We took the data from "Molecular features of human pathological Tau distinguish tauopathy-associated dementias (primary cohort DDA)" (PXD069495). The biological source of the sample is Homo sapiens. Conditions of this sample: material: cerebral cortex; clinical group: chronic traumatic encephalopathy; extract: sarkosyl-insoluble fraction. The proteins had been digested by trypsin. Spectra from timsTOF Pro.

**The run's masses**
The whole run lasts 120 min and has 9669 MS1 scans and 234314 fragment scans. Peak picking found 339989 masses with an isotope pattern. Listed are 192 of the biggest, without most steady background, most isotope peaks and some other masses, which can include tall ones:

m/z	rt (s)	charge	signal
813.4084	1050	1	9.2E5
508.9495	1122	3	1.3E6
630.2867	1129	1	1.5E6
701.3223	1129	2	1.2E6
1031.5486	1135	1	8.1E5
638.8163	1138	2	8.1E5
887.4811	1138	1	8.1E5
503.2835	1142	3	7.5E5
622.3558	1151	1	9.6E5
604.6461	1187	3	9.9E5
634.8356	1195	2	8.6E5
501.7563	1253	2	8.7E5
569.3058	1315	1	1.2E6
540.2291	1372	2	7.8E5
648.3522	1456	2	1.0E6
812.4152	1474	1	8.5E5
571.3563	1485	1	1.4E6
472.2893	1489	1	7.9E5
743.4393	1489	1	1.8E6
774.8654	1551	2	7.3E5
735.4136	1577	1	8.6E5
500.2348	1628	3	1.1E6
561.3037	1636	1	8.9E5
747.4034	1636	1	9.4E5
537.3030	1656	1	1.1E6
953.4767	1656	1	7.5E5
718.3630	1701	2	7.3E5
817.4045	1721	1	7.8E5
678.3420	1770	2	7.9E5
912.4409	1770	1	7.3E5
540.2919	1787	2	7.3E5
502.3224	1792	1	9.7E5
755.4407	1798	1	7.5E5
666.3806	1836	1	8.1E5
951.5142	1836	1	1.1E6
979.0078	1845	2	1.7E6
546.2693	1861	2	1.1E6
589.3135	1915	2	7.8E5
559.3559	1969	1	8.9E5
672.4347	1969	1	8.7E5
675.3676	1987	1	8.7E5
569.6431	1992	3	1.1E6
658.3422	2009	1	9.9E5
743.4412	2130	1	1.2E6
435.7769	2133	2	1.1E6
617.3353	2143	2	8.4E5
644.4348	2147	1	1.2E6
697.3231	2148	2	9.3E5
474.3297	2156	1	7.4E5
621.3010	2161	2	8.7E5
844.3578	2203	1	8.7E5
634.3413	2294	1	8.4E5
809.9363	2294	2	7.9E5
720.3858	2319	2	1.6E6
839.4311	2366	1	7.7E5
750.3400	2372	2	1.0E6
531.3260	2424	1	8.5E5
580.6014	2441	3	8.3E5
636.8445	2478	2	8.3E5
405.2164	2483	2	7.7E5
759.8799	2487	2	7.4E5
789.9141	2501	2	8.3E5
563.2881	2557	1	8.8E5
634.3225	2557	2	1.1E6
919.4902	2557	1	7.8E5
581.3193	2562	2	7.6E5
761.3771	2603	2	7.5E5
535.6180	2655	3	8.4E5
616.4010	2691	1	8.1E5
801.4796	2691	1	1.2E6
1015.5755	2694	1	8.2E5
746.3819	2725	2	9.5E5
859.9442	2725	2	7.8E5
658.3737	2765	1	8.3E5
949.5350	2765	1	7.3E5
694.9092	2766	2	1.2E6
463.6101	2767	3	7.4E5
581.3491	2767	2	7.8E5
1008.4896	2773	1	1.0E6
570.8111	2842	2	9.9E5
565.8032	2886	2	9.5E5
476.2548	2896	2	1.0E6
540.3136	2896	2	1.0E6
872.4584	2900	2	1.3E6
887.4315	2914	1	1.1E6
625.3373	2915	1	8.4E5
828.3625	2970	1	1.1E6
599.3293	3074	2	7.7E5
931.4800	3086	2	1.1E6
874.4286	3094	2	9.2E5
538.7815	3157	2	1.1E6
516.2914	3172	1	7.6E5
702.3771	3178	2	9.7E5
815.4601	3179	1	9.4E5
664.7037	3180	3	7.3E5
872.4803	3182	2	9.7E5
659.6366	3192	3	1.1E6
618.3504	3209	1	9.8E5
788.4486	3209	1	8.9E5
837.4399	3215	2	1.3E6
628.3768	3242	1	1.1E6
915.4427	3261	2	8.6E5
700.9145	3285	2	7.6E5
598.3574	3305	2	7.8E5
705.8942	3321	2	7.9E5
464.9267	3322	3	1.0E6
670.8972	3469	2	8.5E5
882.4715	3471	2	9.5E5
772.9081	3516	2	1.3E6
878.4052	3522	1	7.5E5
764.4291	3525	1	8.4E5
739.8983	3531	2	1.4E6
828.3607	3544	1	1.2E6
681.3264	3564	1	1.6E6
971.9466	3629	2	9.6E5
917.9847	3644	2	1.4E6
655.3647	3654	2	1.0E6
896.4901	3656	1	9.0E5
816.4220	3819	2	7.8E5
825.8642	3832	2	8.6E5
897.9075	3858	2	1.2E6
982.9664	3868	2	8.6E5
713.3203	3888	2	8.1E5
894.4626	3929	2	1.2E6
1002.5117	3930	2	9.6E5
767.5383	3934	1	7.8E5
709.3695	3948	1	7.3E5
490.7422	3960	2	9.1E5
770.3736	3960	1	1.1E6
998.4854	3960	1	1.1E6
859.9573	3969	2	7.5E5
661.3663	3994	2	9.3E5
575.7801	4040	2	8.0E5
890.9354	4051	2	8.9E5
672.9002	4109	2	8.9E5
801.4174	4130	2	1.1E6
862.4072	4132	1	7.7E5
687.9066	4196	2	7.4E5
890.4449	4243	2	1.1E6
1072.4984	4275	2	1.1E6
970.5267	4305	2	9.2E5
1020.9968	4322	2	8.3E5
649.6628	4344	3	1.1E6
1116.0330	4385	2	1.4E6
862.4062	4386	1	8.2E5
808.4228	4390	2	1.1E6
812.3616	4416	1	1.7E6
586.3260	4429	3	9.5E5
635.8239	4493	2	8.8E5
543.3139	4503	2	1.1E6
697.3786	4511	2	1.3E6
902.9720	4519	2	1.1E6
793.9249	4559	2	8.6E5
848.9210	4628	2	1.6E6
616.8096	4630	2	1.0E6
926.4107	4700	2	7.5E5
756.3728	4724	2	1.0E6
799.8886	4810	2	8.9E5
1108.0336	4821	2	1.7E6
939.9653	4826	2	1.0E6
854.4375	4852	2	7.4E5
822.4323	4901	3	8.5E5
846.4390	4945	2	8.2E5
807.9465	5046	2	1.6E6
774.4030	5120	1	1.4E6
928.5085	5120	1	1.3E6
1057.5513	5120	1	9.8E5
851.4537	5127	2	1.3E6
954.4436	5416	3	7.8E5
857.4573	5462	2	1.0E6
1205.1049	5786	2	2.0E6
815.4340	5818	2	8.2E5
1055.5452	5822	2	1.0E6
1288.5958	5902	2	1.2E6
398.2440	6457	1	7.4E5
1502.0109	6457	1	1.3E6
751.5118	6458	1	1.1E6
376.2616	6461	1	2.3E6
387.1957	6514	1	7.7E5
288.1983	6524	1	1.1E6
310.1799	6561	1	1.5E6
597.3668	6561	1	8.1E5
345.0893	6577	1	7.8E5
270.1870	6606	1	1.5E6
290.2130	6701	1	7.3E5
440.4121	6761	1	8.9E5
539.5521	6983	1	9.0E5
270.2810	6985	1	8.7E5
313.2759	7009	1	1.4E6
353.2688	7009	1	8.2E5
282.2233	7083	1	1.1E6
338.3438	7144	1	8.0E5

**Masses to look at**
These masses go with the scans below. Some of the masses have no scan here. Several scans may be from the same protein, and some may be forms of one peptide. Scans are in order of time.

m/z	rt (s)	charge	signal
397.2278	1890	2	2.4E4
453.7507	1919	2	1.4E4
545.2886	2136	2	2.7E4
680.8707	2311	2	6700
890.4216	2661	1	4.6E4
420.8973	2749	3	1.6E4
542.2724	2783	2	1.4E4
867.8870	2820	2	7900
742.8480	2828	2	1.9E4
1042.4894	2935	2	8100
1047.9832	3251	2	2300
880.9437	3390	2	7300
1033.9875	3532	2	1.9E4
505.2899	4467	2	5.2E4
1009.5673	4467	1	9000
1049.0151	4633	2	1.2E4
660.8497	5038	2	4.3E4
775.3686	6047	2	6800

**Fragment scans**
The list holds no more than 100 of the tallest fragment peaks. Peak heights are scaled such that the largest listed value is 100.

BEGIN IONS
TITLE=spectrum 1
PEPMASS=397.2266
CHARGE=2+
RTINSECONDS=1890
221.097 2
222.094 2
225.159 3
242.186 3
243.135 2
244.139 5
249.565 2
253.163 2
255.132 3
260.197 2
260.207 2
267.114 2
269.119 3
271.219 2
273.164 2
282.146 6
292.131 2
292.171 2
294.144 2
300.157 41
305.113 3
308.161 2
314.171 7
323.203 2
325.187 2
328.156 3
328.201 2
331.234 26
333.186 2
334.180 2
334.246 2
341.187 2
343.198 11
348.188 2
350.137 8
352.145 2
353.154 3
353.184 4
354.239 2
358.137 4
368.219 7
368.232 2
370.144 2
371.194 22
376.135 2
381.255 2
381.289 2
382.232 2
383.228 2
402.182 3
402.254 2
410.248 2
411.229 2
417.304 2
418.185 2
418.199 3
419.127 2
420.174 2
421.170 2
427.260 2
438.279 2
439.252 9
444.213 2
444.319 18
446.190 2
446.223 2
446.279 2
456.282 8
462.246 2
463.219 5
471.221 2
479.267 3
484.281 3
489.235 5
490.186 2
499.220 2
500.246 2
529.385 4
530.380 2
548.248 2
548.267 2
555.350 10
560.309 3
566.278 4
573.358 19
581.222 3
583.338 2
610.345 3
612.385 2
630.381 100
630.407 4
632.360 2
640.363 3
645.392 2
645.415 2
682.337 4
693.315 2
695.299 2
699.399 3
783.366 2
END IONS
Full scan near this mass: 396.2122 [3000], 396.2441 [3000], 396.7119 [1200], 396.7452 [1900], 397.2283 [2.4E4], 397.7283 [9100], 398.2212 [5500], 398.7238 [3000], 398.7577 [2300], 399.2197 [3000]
Best match: YGELALK, 0.98
Fragment assignments: [(630.381, "y6"), (300.157, "internal-GEL"), (331.234, "y3"), (371.194, "internal-GELA"), (573.358, "y5"), (444.319, "y4"), (555.350, "y5-H2O"), (350.137, "b3"), (314.171, "internal-ELA"), (282.146, "internal-GEL-H2O"), (463.219, "b4"), (242.186, "y2-H2O"), (260.197, "y2")]

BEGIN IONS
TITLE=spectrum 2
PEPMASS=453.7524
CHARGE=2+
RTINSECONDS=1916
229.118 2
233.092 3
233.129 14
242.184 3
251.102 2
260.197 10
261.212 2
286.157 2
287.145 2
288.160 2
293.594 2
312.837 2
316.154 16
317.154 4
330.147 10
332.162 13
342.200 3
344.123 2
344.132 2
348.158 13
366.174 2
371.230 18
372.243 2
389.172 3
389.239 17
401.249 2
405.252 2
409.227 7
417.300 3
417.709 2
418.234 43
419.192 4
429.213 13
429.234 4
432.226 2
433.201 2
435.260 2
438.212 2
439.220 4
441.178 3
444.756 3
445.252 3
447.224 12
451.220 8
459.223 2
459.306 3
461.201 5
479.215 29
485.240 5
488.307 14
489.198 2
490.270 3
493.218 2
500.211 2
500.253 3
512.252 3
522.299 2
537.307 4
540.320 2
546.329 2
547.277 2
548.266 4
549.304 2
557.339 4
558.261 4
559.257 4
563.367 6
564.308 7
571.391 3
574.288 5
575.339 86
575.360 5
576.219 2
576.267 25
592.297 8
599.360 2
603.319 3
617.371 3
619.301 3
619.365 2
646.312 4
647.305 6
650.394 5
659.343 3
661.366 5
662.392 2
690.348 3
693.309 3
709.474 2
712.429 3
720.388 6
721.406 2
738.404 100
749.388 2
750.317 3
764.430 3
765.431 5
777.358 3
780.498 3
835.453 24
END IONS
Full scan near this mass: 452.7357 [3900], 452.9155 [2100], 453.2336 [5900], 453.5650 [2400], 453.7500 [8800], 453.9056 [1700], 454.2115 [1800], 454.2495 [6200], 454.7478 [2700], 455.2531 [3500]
Best match: APYSVEIK, 0.99
Fragment assignments: [(738.404, "y6"), (575.339, "y5"), (418.234, "y7^2+"), (479.215, "internal-YSVE"), (576.267, "internal-PYSVE"), (835.453, "y7"), (371.230, "y3-H2O"), (389.239, "y3"), (488.307, "y4"), (332.162, "b3"), (348.158, "internal-PYS"), (447.224, "internal-PYSV"), (330.147, "internal-PYS-H2O"), (260.197, "y2"), (409.227, "y7-H2O^2+"), (720.388, "y6-H2O"), (647.305, "b6"), (419.192, "b4"), (429.234, "internal-SVEI"), (233.092, "internal-YS-H2O"), (242.184, "y2-H2O"), (500.253, "b5-H2O"), (342.200, "internal-VEI"), (229.118, "internal-VE"), (251.102, "internal-YS")]

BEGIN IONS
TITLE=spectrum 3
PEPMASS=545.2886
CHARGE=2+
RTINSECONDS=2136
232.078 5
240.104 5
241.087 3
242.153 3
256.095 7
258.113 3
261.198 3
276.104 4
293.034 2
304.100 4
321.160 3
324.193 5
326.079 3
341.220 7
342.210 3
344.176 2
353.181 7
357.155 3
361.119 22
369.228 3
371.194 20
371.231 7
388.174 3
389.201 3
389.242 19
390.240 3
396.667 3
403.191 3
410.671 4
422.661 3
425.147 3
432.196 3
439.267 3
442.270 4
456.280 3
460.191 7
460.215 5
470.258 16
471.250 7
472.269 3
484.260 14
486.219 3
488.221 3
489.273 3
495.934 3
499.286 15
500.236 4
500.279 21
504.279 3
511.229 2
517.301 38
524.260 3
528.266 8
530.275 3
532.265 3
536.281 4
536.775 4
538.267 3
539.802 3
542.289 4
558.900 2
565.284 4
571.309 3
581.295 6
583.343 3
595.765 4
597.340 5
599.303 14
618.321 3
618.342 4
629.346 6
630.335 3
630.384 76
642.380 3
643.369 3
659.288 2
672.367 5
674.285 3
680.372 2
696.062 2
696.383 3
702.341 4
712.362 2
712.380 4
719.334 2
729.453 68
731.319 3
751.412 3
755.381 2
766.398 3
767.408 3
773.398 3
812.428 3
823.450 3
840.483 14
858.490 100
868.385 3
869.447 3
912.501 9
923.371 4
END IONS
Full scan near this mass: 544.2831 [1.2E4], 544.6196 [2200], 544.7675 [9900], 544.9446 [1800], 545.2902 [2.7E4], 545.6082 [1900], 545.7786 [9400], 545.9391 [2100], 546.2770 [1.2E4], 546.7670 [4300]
Best match: GC[+71.0371]EVIQEIK, 0.99
Fragment assignments: [(858.490, "y7"), (630.384, "y5"), (729.453, "y6"), (517.301, "y4"), (361.119, "b3"), (500.279, "y4-NH3"), (371.194, "internal-IQE"), (389.242, "y3"), (499.286, "y4-H2O"), (840.483, "y7-H2O"), (460.191, "b4"), (353.181, "internal-IQE-H2O"), (371.231, "y3-H2O"), (341.220, "internal-VIQ"), (232.078, "b2"), (304.100, "internal-C[+71.0371]E"), (276.104, "internal-C[+71.0371]E-CO"), (536.281, "precursor-H2O^2+"), (536.775, "precursor-NH3^2+"), (242.153, "internal-IQ"), (432.196, "a4")]

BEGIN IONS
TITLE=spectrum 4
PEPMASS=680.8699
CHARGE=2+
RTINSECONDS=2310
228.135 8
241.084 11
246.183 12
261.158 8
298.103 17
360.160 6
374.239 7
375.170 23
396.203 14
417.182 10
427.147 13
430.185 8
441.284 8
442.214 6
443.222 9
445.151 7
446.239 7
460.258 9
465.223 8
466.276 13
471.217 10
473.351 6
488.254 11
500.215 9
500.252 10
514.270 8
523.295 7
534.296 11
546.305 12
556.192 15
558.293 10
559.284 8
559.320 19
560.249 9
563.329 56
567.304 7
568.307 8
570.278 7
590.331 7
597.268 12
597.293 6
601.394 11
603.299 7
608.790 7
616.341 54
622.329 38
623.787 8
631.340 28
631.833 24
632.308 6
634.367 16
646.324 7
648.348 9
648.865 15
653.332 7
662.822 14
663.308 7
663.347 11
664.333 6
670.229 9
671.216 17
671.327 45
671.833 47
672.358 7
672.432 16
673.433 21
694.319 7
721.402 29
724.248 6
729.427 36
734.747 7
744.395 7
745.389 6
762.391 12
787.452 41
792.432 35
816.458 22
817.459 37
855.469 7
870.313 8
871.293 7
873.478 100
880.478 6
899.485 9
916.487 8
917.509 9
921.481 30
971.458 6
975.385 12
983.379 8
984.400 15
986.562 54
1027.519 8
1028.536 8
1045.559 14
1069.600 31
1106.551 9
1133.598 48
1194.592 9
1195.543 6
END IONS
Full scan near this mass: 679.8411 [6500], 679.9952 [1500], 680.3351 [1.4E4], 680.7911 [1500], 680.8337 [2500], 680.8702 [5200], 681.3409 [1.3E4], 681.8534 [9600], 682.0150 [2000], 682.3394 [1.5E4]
Best match: VQM[+15.9949]LGSLGGQINK, 0.99
Fragment assignments: [(873.478, "y9"), (986.562, "y10"), (616.341, "y6"), (1133.598, "y11"), (622.329, "y12-H2O^2+"), (729.427, "y7"), (1069.600, "y11-CH4SO"), (375.170, "b3"), (816.458, "y8"), (559.320, "y5"), (648.865, "precursor-CH4SO^2+"), (488.254, "b4"), (558.293, "y11-H2O^2+"), (460.258, "a4"), (568.307, "b6-CH4SO"), (228.135, "b2"), (261.158, "y2"), (855.469, "y9-H2O"), (374.239, "y3"), (567.304, "y11^2+"), (672.358, "precursor-NH3^2+"), (745.389, "b7"), (632.308, "b6")]

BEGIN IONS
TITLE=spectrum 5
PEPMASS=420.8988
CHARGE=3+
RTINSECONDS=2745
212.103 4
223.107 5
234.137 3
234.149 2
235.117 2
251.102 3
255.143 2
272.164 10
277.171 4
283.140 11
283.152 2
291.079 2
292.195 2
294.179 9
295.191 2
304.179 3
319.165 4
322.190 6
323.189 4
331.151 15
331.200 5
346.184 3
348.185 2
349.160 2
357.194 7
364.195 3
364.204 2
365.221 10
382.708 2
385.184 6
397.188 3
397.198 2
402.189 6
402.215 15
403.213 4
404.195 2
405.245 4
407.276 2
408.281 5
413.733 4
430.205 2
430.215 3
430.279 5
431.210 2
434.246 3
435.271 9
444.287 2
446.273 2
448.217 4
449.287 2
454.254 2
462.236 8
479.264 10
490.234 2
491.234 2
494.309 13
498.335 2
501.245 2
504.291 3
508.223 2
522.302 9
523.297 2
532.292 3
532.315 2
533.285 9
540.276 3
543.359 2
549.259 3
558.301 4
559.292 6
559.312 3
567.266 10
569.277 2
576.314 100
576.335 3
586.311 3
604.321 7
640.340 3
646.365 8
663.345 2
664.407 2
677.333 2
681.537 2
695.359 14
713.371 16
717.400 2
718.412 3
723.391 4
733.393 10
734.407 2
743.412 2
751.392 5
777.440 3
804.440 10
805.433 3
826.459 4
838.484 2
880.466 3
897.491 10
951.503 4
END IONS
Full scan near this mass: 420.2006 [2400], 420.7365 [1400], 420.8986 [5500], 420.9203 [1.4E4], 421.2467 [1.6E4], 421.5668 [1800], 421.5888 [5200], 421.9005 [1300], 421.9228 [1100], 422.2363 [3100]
Best match: YSLALHPNAFK, 0.99
Fragment assignments: [(576.314, "y5"), (713.371, "y6"), (283.140, "internal-PNA"), (897.491, "y8"), (479.264, "y4"), (365.221, "y3"), (435.271, "internal-LALH"), (294.179, "y2"), (462.236, "y4-NH3"), (357.194, "y6^2+"), (559.292, "y5-NH3"), (322.190, "internal-ALH"), (223.107, "a2"), (413.733, "y7^2+"), (826.459, "y7"), (251.102, "b2"), (880.466, "y8-NH3"), (382.708, "b7-H2O^2+"), (349.160, "internal-HPN"), (348.185, "y3-NH3")]

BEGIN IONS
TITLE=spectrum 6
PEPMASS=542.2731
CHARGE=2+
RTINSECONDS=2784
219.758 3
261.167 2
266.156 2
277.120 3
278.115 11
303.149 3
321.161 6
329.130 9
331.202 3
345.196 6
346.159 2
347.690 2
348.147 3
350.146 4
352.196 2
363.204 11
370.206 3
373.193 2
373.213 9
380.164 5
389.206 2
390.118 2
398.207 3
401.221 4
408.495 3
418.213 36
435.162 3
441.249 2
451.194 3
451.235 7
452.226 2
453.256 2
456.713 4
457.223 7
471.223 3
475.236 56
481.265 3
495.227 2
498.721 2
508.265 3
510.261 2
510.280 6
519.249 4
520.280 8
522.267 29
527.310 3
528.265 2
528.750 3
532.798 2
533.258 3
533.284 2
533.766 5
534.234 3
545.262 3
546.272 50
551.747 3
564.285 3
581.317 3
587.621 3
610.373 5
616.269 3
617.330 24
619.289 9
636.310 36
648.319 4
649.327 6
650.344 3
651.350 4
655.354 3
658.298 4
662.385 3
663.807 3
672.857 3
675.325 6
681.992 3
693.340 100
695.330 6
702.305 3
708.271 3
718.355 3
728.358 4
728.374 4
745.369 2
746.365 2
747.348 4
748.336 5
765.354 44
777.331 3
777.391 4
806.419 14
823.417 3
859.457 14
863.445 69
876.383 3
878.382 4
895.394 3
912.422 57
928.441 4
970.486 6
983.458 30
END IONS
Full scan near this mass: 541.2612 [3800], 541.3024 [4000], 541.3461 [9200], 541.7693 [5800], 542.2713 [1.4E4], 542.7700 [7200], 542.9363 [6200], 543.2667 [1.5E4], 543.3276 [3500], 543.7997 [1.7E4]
Best match: GYGLFAGPC[+71.0371]K, 0.99
Fragment assignments: [(693.340, "y6"), (863.445, "y8"), (475.236, "y4"), (546.272, "y5"), (418.213, "y3"), (806.419, "y7"), (278.115, "b3"), (329.130, "internal-GPC[+71.0371]"), (457.223, "y4-H2O"), (321.161, "y2"), (648.319, "b7-H2O"), (533.258, "precursor-H2O^2+"), (303.149, "y2-H2O"), (373.193, "b4-H2O"), (745.369, "b8-H2O")]

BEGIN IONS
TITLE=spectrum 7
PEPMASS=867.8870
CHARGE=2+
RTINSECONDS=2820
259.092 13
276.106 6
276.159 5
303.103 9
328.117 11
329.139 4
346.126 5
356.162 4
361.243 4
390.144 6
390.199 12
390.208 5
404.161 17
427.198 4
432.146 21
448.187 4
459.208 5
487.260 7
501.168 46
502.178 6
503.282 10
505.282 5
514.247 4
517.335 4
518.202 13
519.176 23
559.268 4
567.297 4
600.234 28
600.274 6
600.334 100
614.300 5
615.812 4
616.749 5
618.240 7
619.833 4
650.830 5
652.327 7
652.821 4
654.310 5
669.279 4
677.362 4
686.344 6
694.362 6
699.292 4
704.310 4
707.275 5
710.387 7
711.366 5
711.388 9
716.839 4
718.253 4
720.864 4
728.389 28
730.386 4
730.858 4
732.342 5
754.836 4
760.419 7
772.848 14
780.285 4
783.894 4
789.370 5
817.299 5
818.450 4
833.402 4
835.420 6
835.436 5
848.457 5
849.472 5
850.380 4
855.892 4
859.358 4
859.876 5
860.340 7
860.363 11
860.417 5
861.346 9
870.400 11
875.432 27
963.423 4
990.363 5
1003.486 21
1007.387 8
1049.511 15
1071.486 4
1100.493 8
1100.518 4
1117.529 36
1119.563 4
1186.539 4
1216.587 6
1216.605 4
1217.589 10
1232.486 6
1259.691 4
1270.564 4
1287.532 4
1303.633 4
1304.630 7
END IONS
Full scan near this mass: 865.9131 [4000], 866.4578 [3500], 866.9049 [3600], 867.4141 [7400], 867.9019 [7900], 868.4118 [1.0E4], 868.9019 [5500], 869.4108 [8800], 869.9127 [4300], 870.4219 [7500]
Best match: [+42.0106]-MEESVNQM[+15.9949]QPLNEK, 0.99
Fragment assignments: [(600.334, "y5"), (501.168, "b4-H2O"), (1117.529, "y9"), (728.389, "y6"), (600.234, "b5-H2O"), (875.432, "y7"), (519.176, "b4"), (432.146, "b3"), (1003.486, "y8"), (404.161, "internal-QM[+15.9949]Q"), (772.848, "y13-NH3^2+"), (518.202, "internal-NQM[+15.9949]Q"), (259.092, "internal-EE"), (390.199, "y3"), (328.117, "internal-EES-H2O"), (503.282, "y4"), (303.103, "b2"), (1100.493, "y9-NH3"), (1007.387, "b8"), (710.387, "y6-H2O"), (860.340, "b7"), (618.240, "b5"), (652.327, "y11^2+"), (390.144, "internal-NQM[+15.9949]"), (1232.486, "b10"), (276.159, "y2"), (711.366, "y6-NH3"), (346.126, "internal-EES"), (990.363, "b8-NH3"), (1216.605, "y10"), (716.839, "y12^2+"), (559.268, "y9^2+"), (859.358, "precursor-NH3^2+"), (1303.633, "y11")]

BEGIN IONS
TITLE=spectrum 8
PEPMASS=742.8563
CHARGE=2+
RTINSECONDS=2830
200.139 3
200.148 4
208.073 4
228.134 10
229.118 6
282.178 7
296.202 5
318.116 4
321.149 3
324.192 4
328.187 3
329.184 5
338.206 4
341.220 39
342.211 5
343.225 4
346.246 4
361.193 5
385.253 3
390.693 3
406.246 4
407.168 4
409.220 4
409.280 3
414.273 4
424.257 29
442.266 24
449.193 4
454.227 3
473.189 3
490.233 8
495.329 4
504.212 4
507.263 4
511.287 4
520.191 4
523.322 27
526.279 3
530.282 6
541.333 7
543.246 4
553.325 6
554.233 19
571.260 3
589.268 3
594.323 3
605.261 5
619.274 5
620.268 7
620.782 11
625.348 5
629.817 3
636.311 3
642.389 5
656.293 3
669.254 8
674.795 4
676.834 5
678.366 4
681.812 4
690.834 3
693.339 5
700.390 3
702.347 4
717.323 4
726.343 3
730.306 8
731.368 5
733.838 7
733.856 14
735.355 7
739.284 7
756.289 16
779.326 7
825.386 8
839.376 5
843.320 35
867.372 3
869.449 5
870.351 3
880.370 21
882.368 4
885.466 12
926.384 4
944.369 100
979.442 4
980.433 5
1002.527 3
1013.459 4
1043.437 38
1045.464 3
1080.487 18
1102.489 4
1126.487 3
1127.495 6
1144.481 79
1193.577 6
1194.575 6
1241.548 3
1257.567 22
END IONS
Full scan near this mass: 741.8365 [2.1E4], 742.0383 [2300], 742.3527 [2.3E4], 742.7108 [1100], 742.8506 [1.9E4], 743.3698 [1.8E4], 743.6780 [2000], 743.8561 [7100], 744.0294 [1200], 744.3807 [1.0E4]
Best match: NLLTVTSSDEM[+15.9949]MK, 0.55 or NLLTVTSSDEMM[+15.9949]K, 0.45
Fragment assignments (top candidate): [(944.369, "y8"), (1144.481, "y10"), (341.220, "b3"), (1043.437, "y9"), (843.320, "y7"), (424.257, "b4-H2O"), (523.322, "b5-H2O"), (442.266, "b4"), (1257.567, "y11"), (880.370, "y8-CH4SO"), (554.233, "y4"), (1080.487, "y10-CH4SO"), (756.289, "y6"), (228.134, "b2"), (669.254, "y5"), (490.233, "y4-CH4SO"), (541.333, "b5"), (779.326, "y7-CH4SO"), (733.838, "precursor-H2O^2+"), (1194.575, "y11-CH4SO iso1"), (1193.577, "y11-CH4SO"), (361.193, "y3-CH4SO"), (605.261, "y5-CH4SO"), (625.348, "b6-NH3"), (979.442, "y9-CH4SO"), (324.192, "b3-NH3"), (414.273, "a4"), (200.139, "a2")]

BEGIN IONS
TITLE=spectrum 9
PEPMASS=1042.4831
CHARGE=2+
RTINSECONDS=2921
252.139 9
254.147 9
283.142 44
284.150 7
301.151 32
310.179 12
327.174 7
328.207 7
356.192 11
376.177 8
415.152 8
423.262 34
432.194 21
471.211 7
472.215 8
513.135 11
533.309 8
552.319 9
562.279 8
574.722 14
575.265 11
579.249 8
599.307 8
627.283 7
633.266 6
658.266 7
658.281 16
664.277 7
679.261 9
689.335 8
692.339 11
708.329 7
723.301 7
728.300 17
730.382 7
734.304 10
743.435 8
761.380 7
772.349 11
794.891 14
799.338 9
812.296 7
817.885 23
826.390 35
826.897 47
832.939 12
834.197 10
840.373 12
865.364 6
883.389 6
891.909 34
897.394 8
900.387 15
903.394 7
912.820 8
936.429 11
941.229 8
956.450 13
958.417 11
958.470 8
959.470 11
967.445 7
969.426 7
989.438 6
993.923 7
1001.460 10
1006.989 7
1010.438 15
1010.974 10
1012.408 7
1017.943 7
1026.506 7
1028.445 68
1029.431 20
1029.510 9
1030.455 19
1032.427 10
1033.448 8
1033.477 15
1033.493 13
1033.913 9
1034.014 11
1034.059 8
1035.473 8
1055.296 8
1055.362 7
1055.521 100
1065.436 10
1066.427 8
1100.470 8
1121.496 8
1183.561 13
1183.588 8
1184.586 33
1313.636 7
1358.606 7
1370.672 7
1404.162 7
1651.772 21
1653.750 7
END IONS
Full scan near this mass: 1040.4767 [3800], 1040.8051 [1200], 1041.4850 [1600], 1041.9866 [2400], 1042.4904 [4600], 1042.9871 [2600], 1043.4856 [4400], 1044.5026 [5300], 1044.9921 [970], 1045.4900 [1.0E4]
Best match: ATQMPEGGQGAPPM[+15.9949]YQLYK via the M+1 peak, 0.90
Fragment assignments: [(1055.521, "y8"), (1028.445, "b11"), (826.897, "y15^2+ iso1"), (283.142, "b3-H2O"), (826.390, "y15^2+"), (891.909, "y16^2+"), (423.262, "y3"), (1184.586, "y10 iso1"), (301.151, "b3"), (817.885, "y15-NH3^2+"), (1651.772, "y15"), (432.194, "b4"), (658.281, "b6"), (900.387, "b9"), (1010.438, "b11-H2O"), (1033.477, "precursor-NH3^2+"), (310.179, "y2"), (959.470, "y7 iso1"), (958.470, "y7"), (533.309, "y4-H2O"), (1183.588, "y10"), (633.266, "internal-PPM[+15.9949]YQ"), (883.389, "y16-NH3^2+")]

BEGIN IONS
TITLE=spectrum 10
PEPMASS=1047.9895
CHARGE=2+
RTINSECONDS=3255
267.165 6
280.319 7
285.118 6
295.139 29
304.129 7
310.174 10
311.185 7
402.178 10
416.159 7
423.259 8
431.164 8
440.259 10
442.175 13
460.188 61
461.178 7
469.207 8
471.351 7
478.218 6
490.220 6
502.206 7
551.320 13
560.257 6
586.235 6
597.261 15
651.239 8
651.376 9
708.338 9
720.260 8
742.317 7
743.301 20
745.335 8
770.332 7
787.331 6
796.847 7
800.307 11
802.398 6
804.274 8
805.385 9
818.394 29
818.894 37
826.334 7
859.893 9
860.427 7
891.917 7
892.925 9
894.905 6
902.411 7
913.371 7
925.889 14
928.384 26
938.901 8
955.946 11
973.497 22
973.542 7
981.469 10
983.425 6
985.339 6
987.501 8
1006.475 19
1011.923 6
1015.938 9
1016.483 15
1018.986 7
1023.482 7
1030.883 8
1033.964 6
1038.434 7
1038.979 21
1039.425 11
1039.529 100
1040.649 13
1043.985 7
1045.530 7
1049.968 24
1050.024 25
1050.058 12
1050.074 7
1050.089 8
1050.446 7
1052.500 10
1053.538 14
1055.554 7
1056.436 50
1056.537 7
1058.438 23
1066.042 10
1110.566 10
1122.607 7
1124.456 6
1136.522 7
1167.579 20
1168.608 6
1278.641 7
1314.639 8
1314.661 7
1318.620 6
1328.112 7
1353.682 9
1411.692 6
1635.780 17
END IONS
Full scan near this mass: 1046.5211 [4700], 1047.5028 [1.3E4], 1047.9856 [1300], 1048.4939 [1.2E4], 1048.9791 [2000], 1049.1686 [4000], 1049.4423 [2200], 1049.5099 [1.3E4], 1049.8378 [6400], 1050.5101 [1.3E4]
Best match: [+27.9949]-ATQMPEGGQGAPPMYQLYK, 0.35 or another sequence or form, 0.65
Fragment assignments: [(1039.529, "y8"), (460.188, "b4"), (1056.436, "b11"), (818.894, "y15^2+ iso1"), (818.394, "y15^2+"), (928.384, "b9"), (1038.979, "precursor-H2O^2+"), (743.301, "b7"), (1167.579, "y10"), (1635.780, "y15"), (551.320, "y4"), (442.175, "b4-H2O"), (1039.425, "b11-NH3"), (310.174, "y2"), (1110.566, "y9"), (469.207, "internal-PEGGQ"), (423.259, "y3"), (1038.434, "b11-H2O")]

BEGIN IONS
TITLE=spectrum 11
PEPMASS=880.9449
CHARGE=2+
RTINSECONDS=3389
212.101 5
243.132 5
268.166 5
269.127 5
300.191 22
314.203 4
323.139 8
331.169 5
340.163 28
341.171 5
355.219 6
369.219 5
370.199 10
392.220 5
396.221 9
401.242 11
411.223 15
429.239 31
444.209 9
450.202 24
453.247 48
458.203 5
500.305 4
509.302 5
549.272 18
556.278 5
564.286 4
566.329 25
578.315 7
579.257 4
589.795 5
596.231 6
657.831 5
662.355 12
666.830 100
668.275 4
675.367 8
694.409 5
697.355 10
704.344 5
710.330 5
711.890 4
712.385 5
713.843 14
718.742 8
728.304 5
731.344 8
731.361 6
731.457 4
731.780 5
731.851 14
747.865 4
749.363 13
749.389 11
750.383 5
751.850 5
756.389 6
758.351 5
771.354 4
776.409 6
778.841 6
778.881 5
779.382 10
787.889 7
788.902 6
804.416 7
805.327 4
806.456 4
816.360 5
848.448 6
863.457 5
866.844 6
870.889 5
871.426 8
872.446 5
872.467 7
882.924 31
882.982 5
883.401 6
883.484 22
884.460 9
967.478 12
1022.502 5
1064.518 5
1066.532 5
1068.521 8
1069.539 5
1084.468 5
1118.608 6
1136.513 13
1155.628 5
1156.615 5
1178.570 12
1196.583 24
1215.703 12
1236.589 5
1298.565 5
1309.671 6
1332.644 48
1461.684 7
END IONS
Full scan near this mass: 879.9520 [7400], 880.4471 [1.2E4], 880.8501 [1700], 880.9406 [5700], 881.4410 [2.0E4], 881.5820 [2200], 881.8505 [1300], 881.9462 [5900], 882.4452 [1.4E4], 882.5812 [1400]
Best match: SVLEPGNSEVSLVC[+71.0371]EK, 0.99
Fragment assignments: [(666.830, "y12^2+"), (1332.644, "y12"), (429.239, "b4"), (450.202, "y3"), (300.191, "b3"), (549.272, "y4"), (411.223, "b4-H2O"), (1178.570, "y10"), (662.355, "y5"), (401.242, "a4"), (749.389, "y6"), (697.355, "b7"), (779.382, "y14-NH3^2+"), (731.344, "y13^2+"), (787.889, "y14^2+"), (1461.684, "y13"), (848.448, "y7"), (778.881, "y14-H2O^2+"), (1064.518, "y9"), (657.831, "y12-H2O^2+"), (269.127, "internal-PGN"), (589.795, "y10^2+")]

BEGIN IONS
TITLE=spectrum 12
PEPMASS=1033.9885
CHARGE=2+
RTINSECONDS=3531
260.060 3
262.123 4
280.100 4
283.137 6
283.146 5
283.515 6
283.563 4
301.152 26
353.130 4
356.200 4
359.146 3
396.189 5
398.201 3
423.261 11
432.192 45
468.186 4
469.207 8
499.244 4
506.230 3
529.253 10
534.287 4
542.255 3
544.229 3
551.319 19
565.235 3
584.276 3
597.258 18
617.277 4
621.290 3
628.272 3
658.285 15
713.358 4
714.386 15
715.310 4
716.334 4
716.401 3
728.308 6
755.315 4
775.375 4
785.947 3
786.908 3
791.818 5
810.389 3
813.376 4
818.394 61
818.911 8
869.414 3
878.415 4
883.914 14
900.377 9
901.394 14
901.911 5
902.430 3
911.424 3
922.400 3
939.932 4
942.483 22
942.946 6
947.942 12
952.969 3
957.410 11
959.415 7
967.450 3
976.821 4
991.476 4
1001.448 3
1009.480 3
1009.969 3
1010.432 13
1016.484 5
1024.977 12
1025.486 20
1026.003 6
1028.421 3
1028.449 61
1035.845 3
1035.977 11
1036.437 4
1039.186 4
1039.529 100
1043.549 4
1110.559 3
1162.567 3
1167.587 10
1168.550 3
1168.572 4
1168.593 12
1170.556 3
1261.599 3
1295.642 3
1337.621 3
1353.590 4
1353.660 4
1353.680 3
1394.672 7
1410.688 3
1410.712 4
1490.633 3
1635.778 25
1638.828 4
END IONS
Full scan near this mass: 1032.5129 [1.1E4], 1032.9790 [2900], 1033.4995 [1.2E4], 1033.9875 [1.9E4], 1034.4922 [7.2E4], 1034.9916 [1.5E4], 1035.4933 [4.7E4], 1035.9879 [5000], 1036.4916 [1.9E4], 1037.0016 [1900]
Best match: ATQMPEGGQGAPPMYQLYK, 0.99
Fragment assignments: [(1039.529, "y8"), (1028.449, "b11"), (818.394, "y15^2+"), (432.192, "b4"), (301.152, "b3"), (1635.778, "y15"), (942.483, "y7"), (1025.486, "precursor-NH3^2+"), (551.319, "y4"), (658.285, "b6"), (714.386, "y5"), (883.914, "y16^2+"), (1010.432, "b11-H2O"), (1024.977, "precursor-H2O^2+"), (947.942, "y17^2+"), (1168.593, "y10 iso1"), (957.410, "b10"), (423.261, "y3"), (529.253, "b5"), (1167.587, "y10"), (900.377, "b9"), (469.207, "internal-PEGGQ"), (283.137, "b3-H2O"), (534.287, "y4-NH3"), (715.310, "b7"), (617.277, "internal-PPMYQ"), (1353.590, "b14"), (755.315, "b8-NH3"), (1110.559, "y9"), (1295.642, "y11")]

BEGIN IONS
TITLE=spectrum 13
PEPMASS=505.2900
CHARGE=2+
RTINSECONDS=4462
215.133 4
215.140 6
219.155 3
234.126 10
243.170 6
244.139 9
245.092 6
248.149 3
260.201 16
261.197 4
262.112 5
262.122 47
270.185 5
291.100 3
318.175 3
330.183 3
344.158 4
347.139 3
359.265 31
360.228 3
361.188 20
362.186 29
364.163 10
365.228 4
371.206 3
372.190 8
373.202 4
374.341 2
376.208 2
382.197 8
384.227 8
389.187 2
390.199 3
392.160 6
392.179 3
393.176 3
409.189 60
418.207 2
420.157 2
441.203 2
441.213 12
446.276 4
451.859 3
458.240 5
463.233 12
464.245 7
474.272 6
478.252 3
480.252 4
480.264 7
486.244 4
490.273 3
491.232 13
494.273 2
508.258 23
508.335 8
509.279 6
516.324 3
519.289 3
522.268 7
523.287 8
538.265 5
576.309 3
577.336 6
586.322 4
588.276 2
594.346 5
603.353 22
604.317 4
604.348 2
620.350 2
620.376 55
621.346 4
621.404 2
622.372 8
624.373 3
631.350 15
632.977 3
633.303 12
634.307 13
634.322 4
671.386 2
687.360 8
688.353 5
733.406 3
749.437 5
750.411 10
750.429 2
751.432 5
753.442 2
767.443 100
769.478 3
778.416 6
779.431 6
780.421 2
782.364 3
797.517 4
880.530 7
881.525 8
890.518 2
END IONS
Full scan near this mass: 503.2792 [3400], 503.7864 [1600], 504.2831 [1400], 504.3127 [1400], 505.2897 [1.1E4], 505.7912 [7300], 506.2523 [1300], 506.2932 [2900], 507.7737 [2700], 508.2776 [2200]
Best match: EIFNFVLK, 0.85 or another sequence or form, 0.15
Fragment assignments: [(767.443, "y6"), (409.189, "internal-FNF"), (620.376, "y5"), (359.265, "y3"), (508.258, "internal-FNFV"), (603.353, "y5-NH3"), (361.188, "internal-NFV"), (633.303, "b5-H2O"), (750.411, "y6-NH3"), (384.227, "y6^2+"), (372.190, "b3-H2O"), (880.530, "y7"), (522.268, "internal-IFNF"), (243.170, "y2-NH3"), (474.272, "internal-NFVL"), (215.140, "a2"), (390.199, "b3"), (360.228, "internal-FVL")]

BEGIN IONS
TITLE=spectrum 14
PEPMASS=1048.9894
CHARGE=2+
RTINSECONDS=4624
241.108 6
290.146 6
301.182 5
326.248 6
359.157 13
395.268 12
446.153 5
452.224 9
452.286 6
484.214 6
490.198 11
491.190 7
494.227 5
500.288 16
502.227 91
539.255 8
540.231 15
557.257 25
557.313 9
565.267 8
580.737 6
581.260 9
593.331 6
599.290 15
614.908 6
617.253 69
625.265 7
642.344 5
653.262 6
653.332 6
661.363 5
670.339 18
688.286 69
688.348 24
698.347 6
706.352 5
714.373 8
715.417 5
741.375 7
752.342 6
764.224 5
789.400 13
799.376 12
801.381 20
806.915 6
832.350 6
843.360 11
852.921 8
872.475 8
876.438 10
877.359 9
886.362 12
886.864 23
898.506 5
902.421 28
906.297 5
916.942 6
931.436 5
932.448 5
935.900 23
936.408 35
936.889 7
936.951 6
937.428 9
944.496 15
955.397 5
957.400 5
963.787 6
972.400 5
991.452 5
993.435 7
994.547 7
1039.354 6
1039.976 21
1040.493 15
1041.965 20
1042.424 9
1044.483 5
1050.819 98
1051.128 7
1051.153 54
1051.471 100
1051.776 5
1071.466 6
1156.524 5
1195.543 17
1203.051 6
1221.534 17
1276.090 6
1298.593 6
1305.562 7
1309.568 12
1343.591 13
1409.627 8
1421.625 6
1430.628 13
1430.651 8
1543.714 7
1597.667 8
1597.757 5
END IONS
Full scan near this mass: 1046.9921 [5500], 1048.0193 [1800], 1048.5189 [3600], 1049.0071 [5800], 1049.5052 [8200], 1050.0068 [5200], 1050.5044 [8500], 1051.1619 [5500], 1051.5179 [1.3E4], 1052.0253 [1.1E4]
Best match: LIVC[+71.0371]GMTSN[+0.9840]GFTIADPDDR, 0.95
Fragment assignments: [(502.227, "y4"), (688.286, "y6"), (617.253, "y5"), (936.408, "y17^2+ iso1"), (902.421, "y8"), (688.348, "b6"), (935.900, "y17^2+"), (886.864, "y16^2+ iso1"), (1039.976, "precursor-H2O^2+"), (801.381, "y7"), (670.339, "b6-H2O"), (1221.534, "y11"), (1195.543, "b11"), (500.288, "b4"), (789.400, "b7"), (886.362, "y16^2+"), (876.438, "b8"), (877.359, "y16-H2O^2+"), (557.313, "b5"), (1409.627, "y13"), (1597.667, "y15"), (326.248, "b3"), (290.146, "y2"), (484.214, "y4-H2O"), (991.452, "b9")]

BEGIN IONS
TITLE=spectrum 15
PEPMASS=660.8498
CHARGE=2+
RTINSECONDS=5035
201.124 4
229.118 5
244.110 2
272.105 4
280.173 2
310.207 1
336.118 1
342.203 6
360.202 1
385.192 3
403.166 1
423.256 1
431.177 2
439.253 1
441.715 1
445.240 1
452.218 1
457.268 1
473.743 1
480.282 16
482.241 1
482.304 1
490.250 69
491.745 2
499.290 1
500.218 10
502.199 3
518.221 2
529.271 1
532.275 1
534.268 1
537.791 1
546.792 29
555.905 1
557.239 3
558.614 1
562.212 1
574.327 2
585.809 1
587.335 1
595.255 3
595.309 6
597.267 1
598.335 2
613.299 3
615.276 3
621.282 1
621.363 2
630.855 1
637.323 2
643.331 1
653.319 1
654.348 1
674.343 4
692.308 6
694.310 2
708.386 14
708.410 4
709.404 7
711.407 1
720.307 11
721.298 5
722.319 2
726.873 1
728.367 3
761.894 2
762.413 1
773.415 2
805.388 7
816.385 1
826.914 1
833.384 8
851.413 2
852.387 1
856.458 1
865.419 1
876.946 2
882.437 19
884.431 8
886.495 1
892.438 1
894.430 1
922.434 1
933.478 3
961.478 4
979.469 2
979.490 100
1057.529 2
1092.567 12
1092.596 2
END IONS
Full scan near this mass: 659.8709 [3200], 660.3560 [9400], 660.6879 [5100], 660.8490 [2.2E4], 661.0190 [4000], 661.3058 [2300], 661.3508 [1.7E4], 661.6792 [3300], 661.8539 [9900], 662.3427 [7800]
Best match: DILPC[+71.0371]LDGYLK, 0.99
Fragment assignments: [(979.490, "y8"), (490.250, "y8^2+"), (546.792, "y9^2+"), (882.437, "y7"), (480.282, "y4"), (708.386, "y6"), (1092.567, "y9"), (500.218, "internal-PC[+71.0371]LD"), (595.309, "y5"), (342.203, "b3"), (229.118, "b2"), (961.478, "y8-H2O"), (201.124, "a2"), (272.105, "internal-PC[+71.0371]"), (385.192, "internal-LPC[+71.0371]"), (557.239, "internal-PC[+71.0371]LDG"), (613.299, "b5"), (244.110, "internal-PC[+71.0371]-CO"), (537.791, "y9-H2O^2+"), (441.715, "y7^2+"), (336.118, "internal-DGY"), (403.166, "internal-C[+71.0371]LD"), (865.419, "y7-NH3"), (439.253, "b4"), (423.256, "y3")]
Probable second peptide in the scan: ILTEAEIDAHLVALAERD/3 at m/z 660.35, with b4 457.268, y6 674.343, y7 773.415, y8 886.495

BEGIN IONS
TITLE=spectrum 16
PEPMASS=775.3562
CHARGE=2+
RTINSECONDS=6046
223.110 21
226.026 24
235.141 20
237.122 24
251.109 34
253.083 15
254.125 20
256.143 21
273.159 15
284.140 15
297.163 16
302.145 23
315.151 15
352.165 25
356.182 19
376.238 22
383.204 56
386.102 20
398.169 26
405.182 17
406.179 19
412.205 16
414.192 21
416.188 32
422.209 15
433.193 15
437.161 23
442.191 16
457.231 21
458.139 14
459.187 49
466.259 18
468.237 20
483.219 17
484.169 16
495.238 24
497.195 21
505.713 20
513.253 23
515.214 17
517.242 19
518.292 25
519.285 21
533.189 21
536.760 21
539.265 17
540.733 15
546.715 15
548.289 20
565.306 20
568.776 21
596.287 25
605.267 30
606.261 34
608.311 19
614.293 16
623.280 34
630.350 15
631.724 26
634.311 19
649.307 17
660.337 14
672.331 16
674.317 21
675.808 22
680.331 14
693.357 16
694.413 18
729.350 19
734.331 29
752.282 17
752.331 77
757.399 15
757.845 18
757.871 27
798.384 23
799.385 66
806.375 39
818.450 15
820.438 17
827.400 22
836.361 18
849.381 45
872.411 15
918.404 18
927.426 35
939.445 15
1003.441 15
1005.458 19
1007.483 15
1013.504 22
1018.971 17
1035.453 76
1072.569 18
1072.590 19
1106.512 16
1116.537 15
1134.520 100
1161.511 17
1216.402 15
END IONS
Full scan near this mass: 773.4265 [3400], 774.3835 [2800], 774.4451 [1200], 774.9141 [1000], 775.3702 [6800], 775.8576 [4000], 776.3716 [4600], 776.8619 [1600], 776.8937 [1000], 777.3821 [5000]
Best match: QAEFFEPWVYSF, 0.60 or another sequence or form, 0.40
Fragment assignments: [(1134.520, "b9"), (752.331, "b6"), (1035.453, "b8"), (459.187, "b4-NH3"), (849.381, "b7"), (927.426, "y7"), (623.280, "b5"), (606.261, "b5-NH3"), (416.188, "y3"), (605.267, "b5-H2O"), (398.169, "y3-H2O"), (798.384, "y6"), (1116.537, "b9-H2O")]

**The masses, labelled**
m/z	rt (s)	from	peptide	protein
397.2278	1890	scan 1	YGELALK	PRKDC
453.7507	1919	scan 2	APYSVEIK	PRKDC
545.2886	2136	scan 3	GC[+71.0371]EVIQEIK	RO60
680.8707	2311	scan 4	VQM[+15.9949]LGSLGGQINK	PRKDC
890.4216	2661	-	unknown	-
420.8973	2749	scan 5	YSLALHPNAFK	PRKDC
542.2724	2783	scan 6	GYGLFAGPC[+71.0371]K	PRKDC
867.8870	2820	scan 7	[+42.0106]-MEESVNQM[+15.9949]QPLNEK	RO60
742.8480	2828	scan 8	NLLTVTSSDEM[+15.9949]MK (site uncertain)	PRKDC
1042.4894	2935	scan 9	ATQMPEGGQGAPPM[+15.9949]YQLYK via the M+1 peak	PRKDC
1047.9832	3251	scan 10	[+27.9949]-ATQMPEGGQGAPPMYQLYK (only a guess)	PRKDC, if the peptide is right
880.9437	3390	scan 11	SVLEPGNSEVSLVC[+71.0371]EK	RO60
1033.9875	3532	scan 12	ATQMPEGGQGAPPMYQLYK	PRKDC
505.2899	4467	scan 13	EIFNFVLK	PRKDC
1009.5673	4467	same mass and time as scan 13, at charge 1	EIFNFVLK	PRKDC
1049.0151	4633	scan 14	LIVC[+71.0371]GMTSN[+0.9840]GFTIADPDDR	RO60
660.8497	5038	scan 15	DILPC[+71.0371]LDGYLK	PRKDC
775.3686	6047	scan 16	QAEFFEPWVYSF (uncertain)	PRKDC, if the peptide is right

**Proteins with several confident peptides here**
- Scans 1, 2, 4, 5, 6, 8, 9, 12, 13 and 15: 9 peptides of DNA-dependent protein kinase catalytic subunit (PRKDC, P78527). These scans cover residues 101-108, 157-163, 247-254, 365-374, 791-801, 856-881, 945-963 and 1064-1074 of its 4128 residues. Scans 10 and 16 may belong here too.
- Scans 3, 7, 11 and 14: 4 peptides of RNA-binding protein RO60 (RO60, P10155). These scans cover residues 1-14, 70-78, 292-307 and 496-514 of its 538 residues.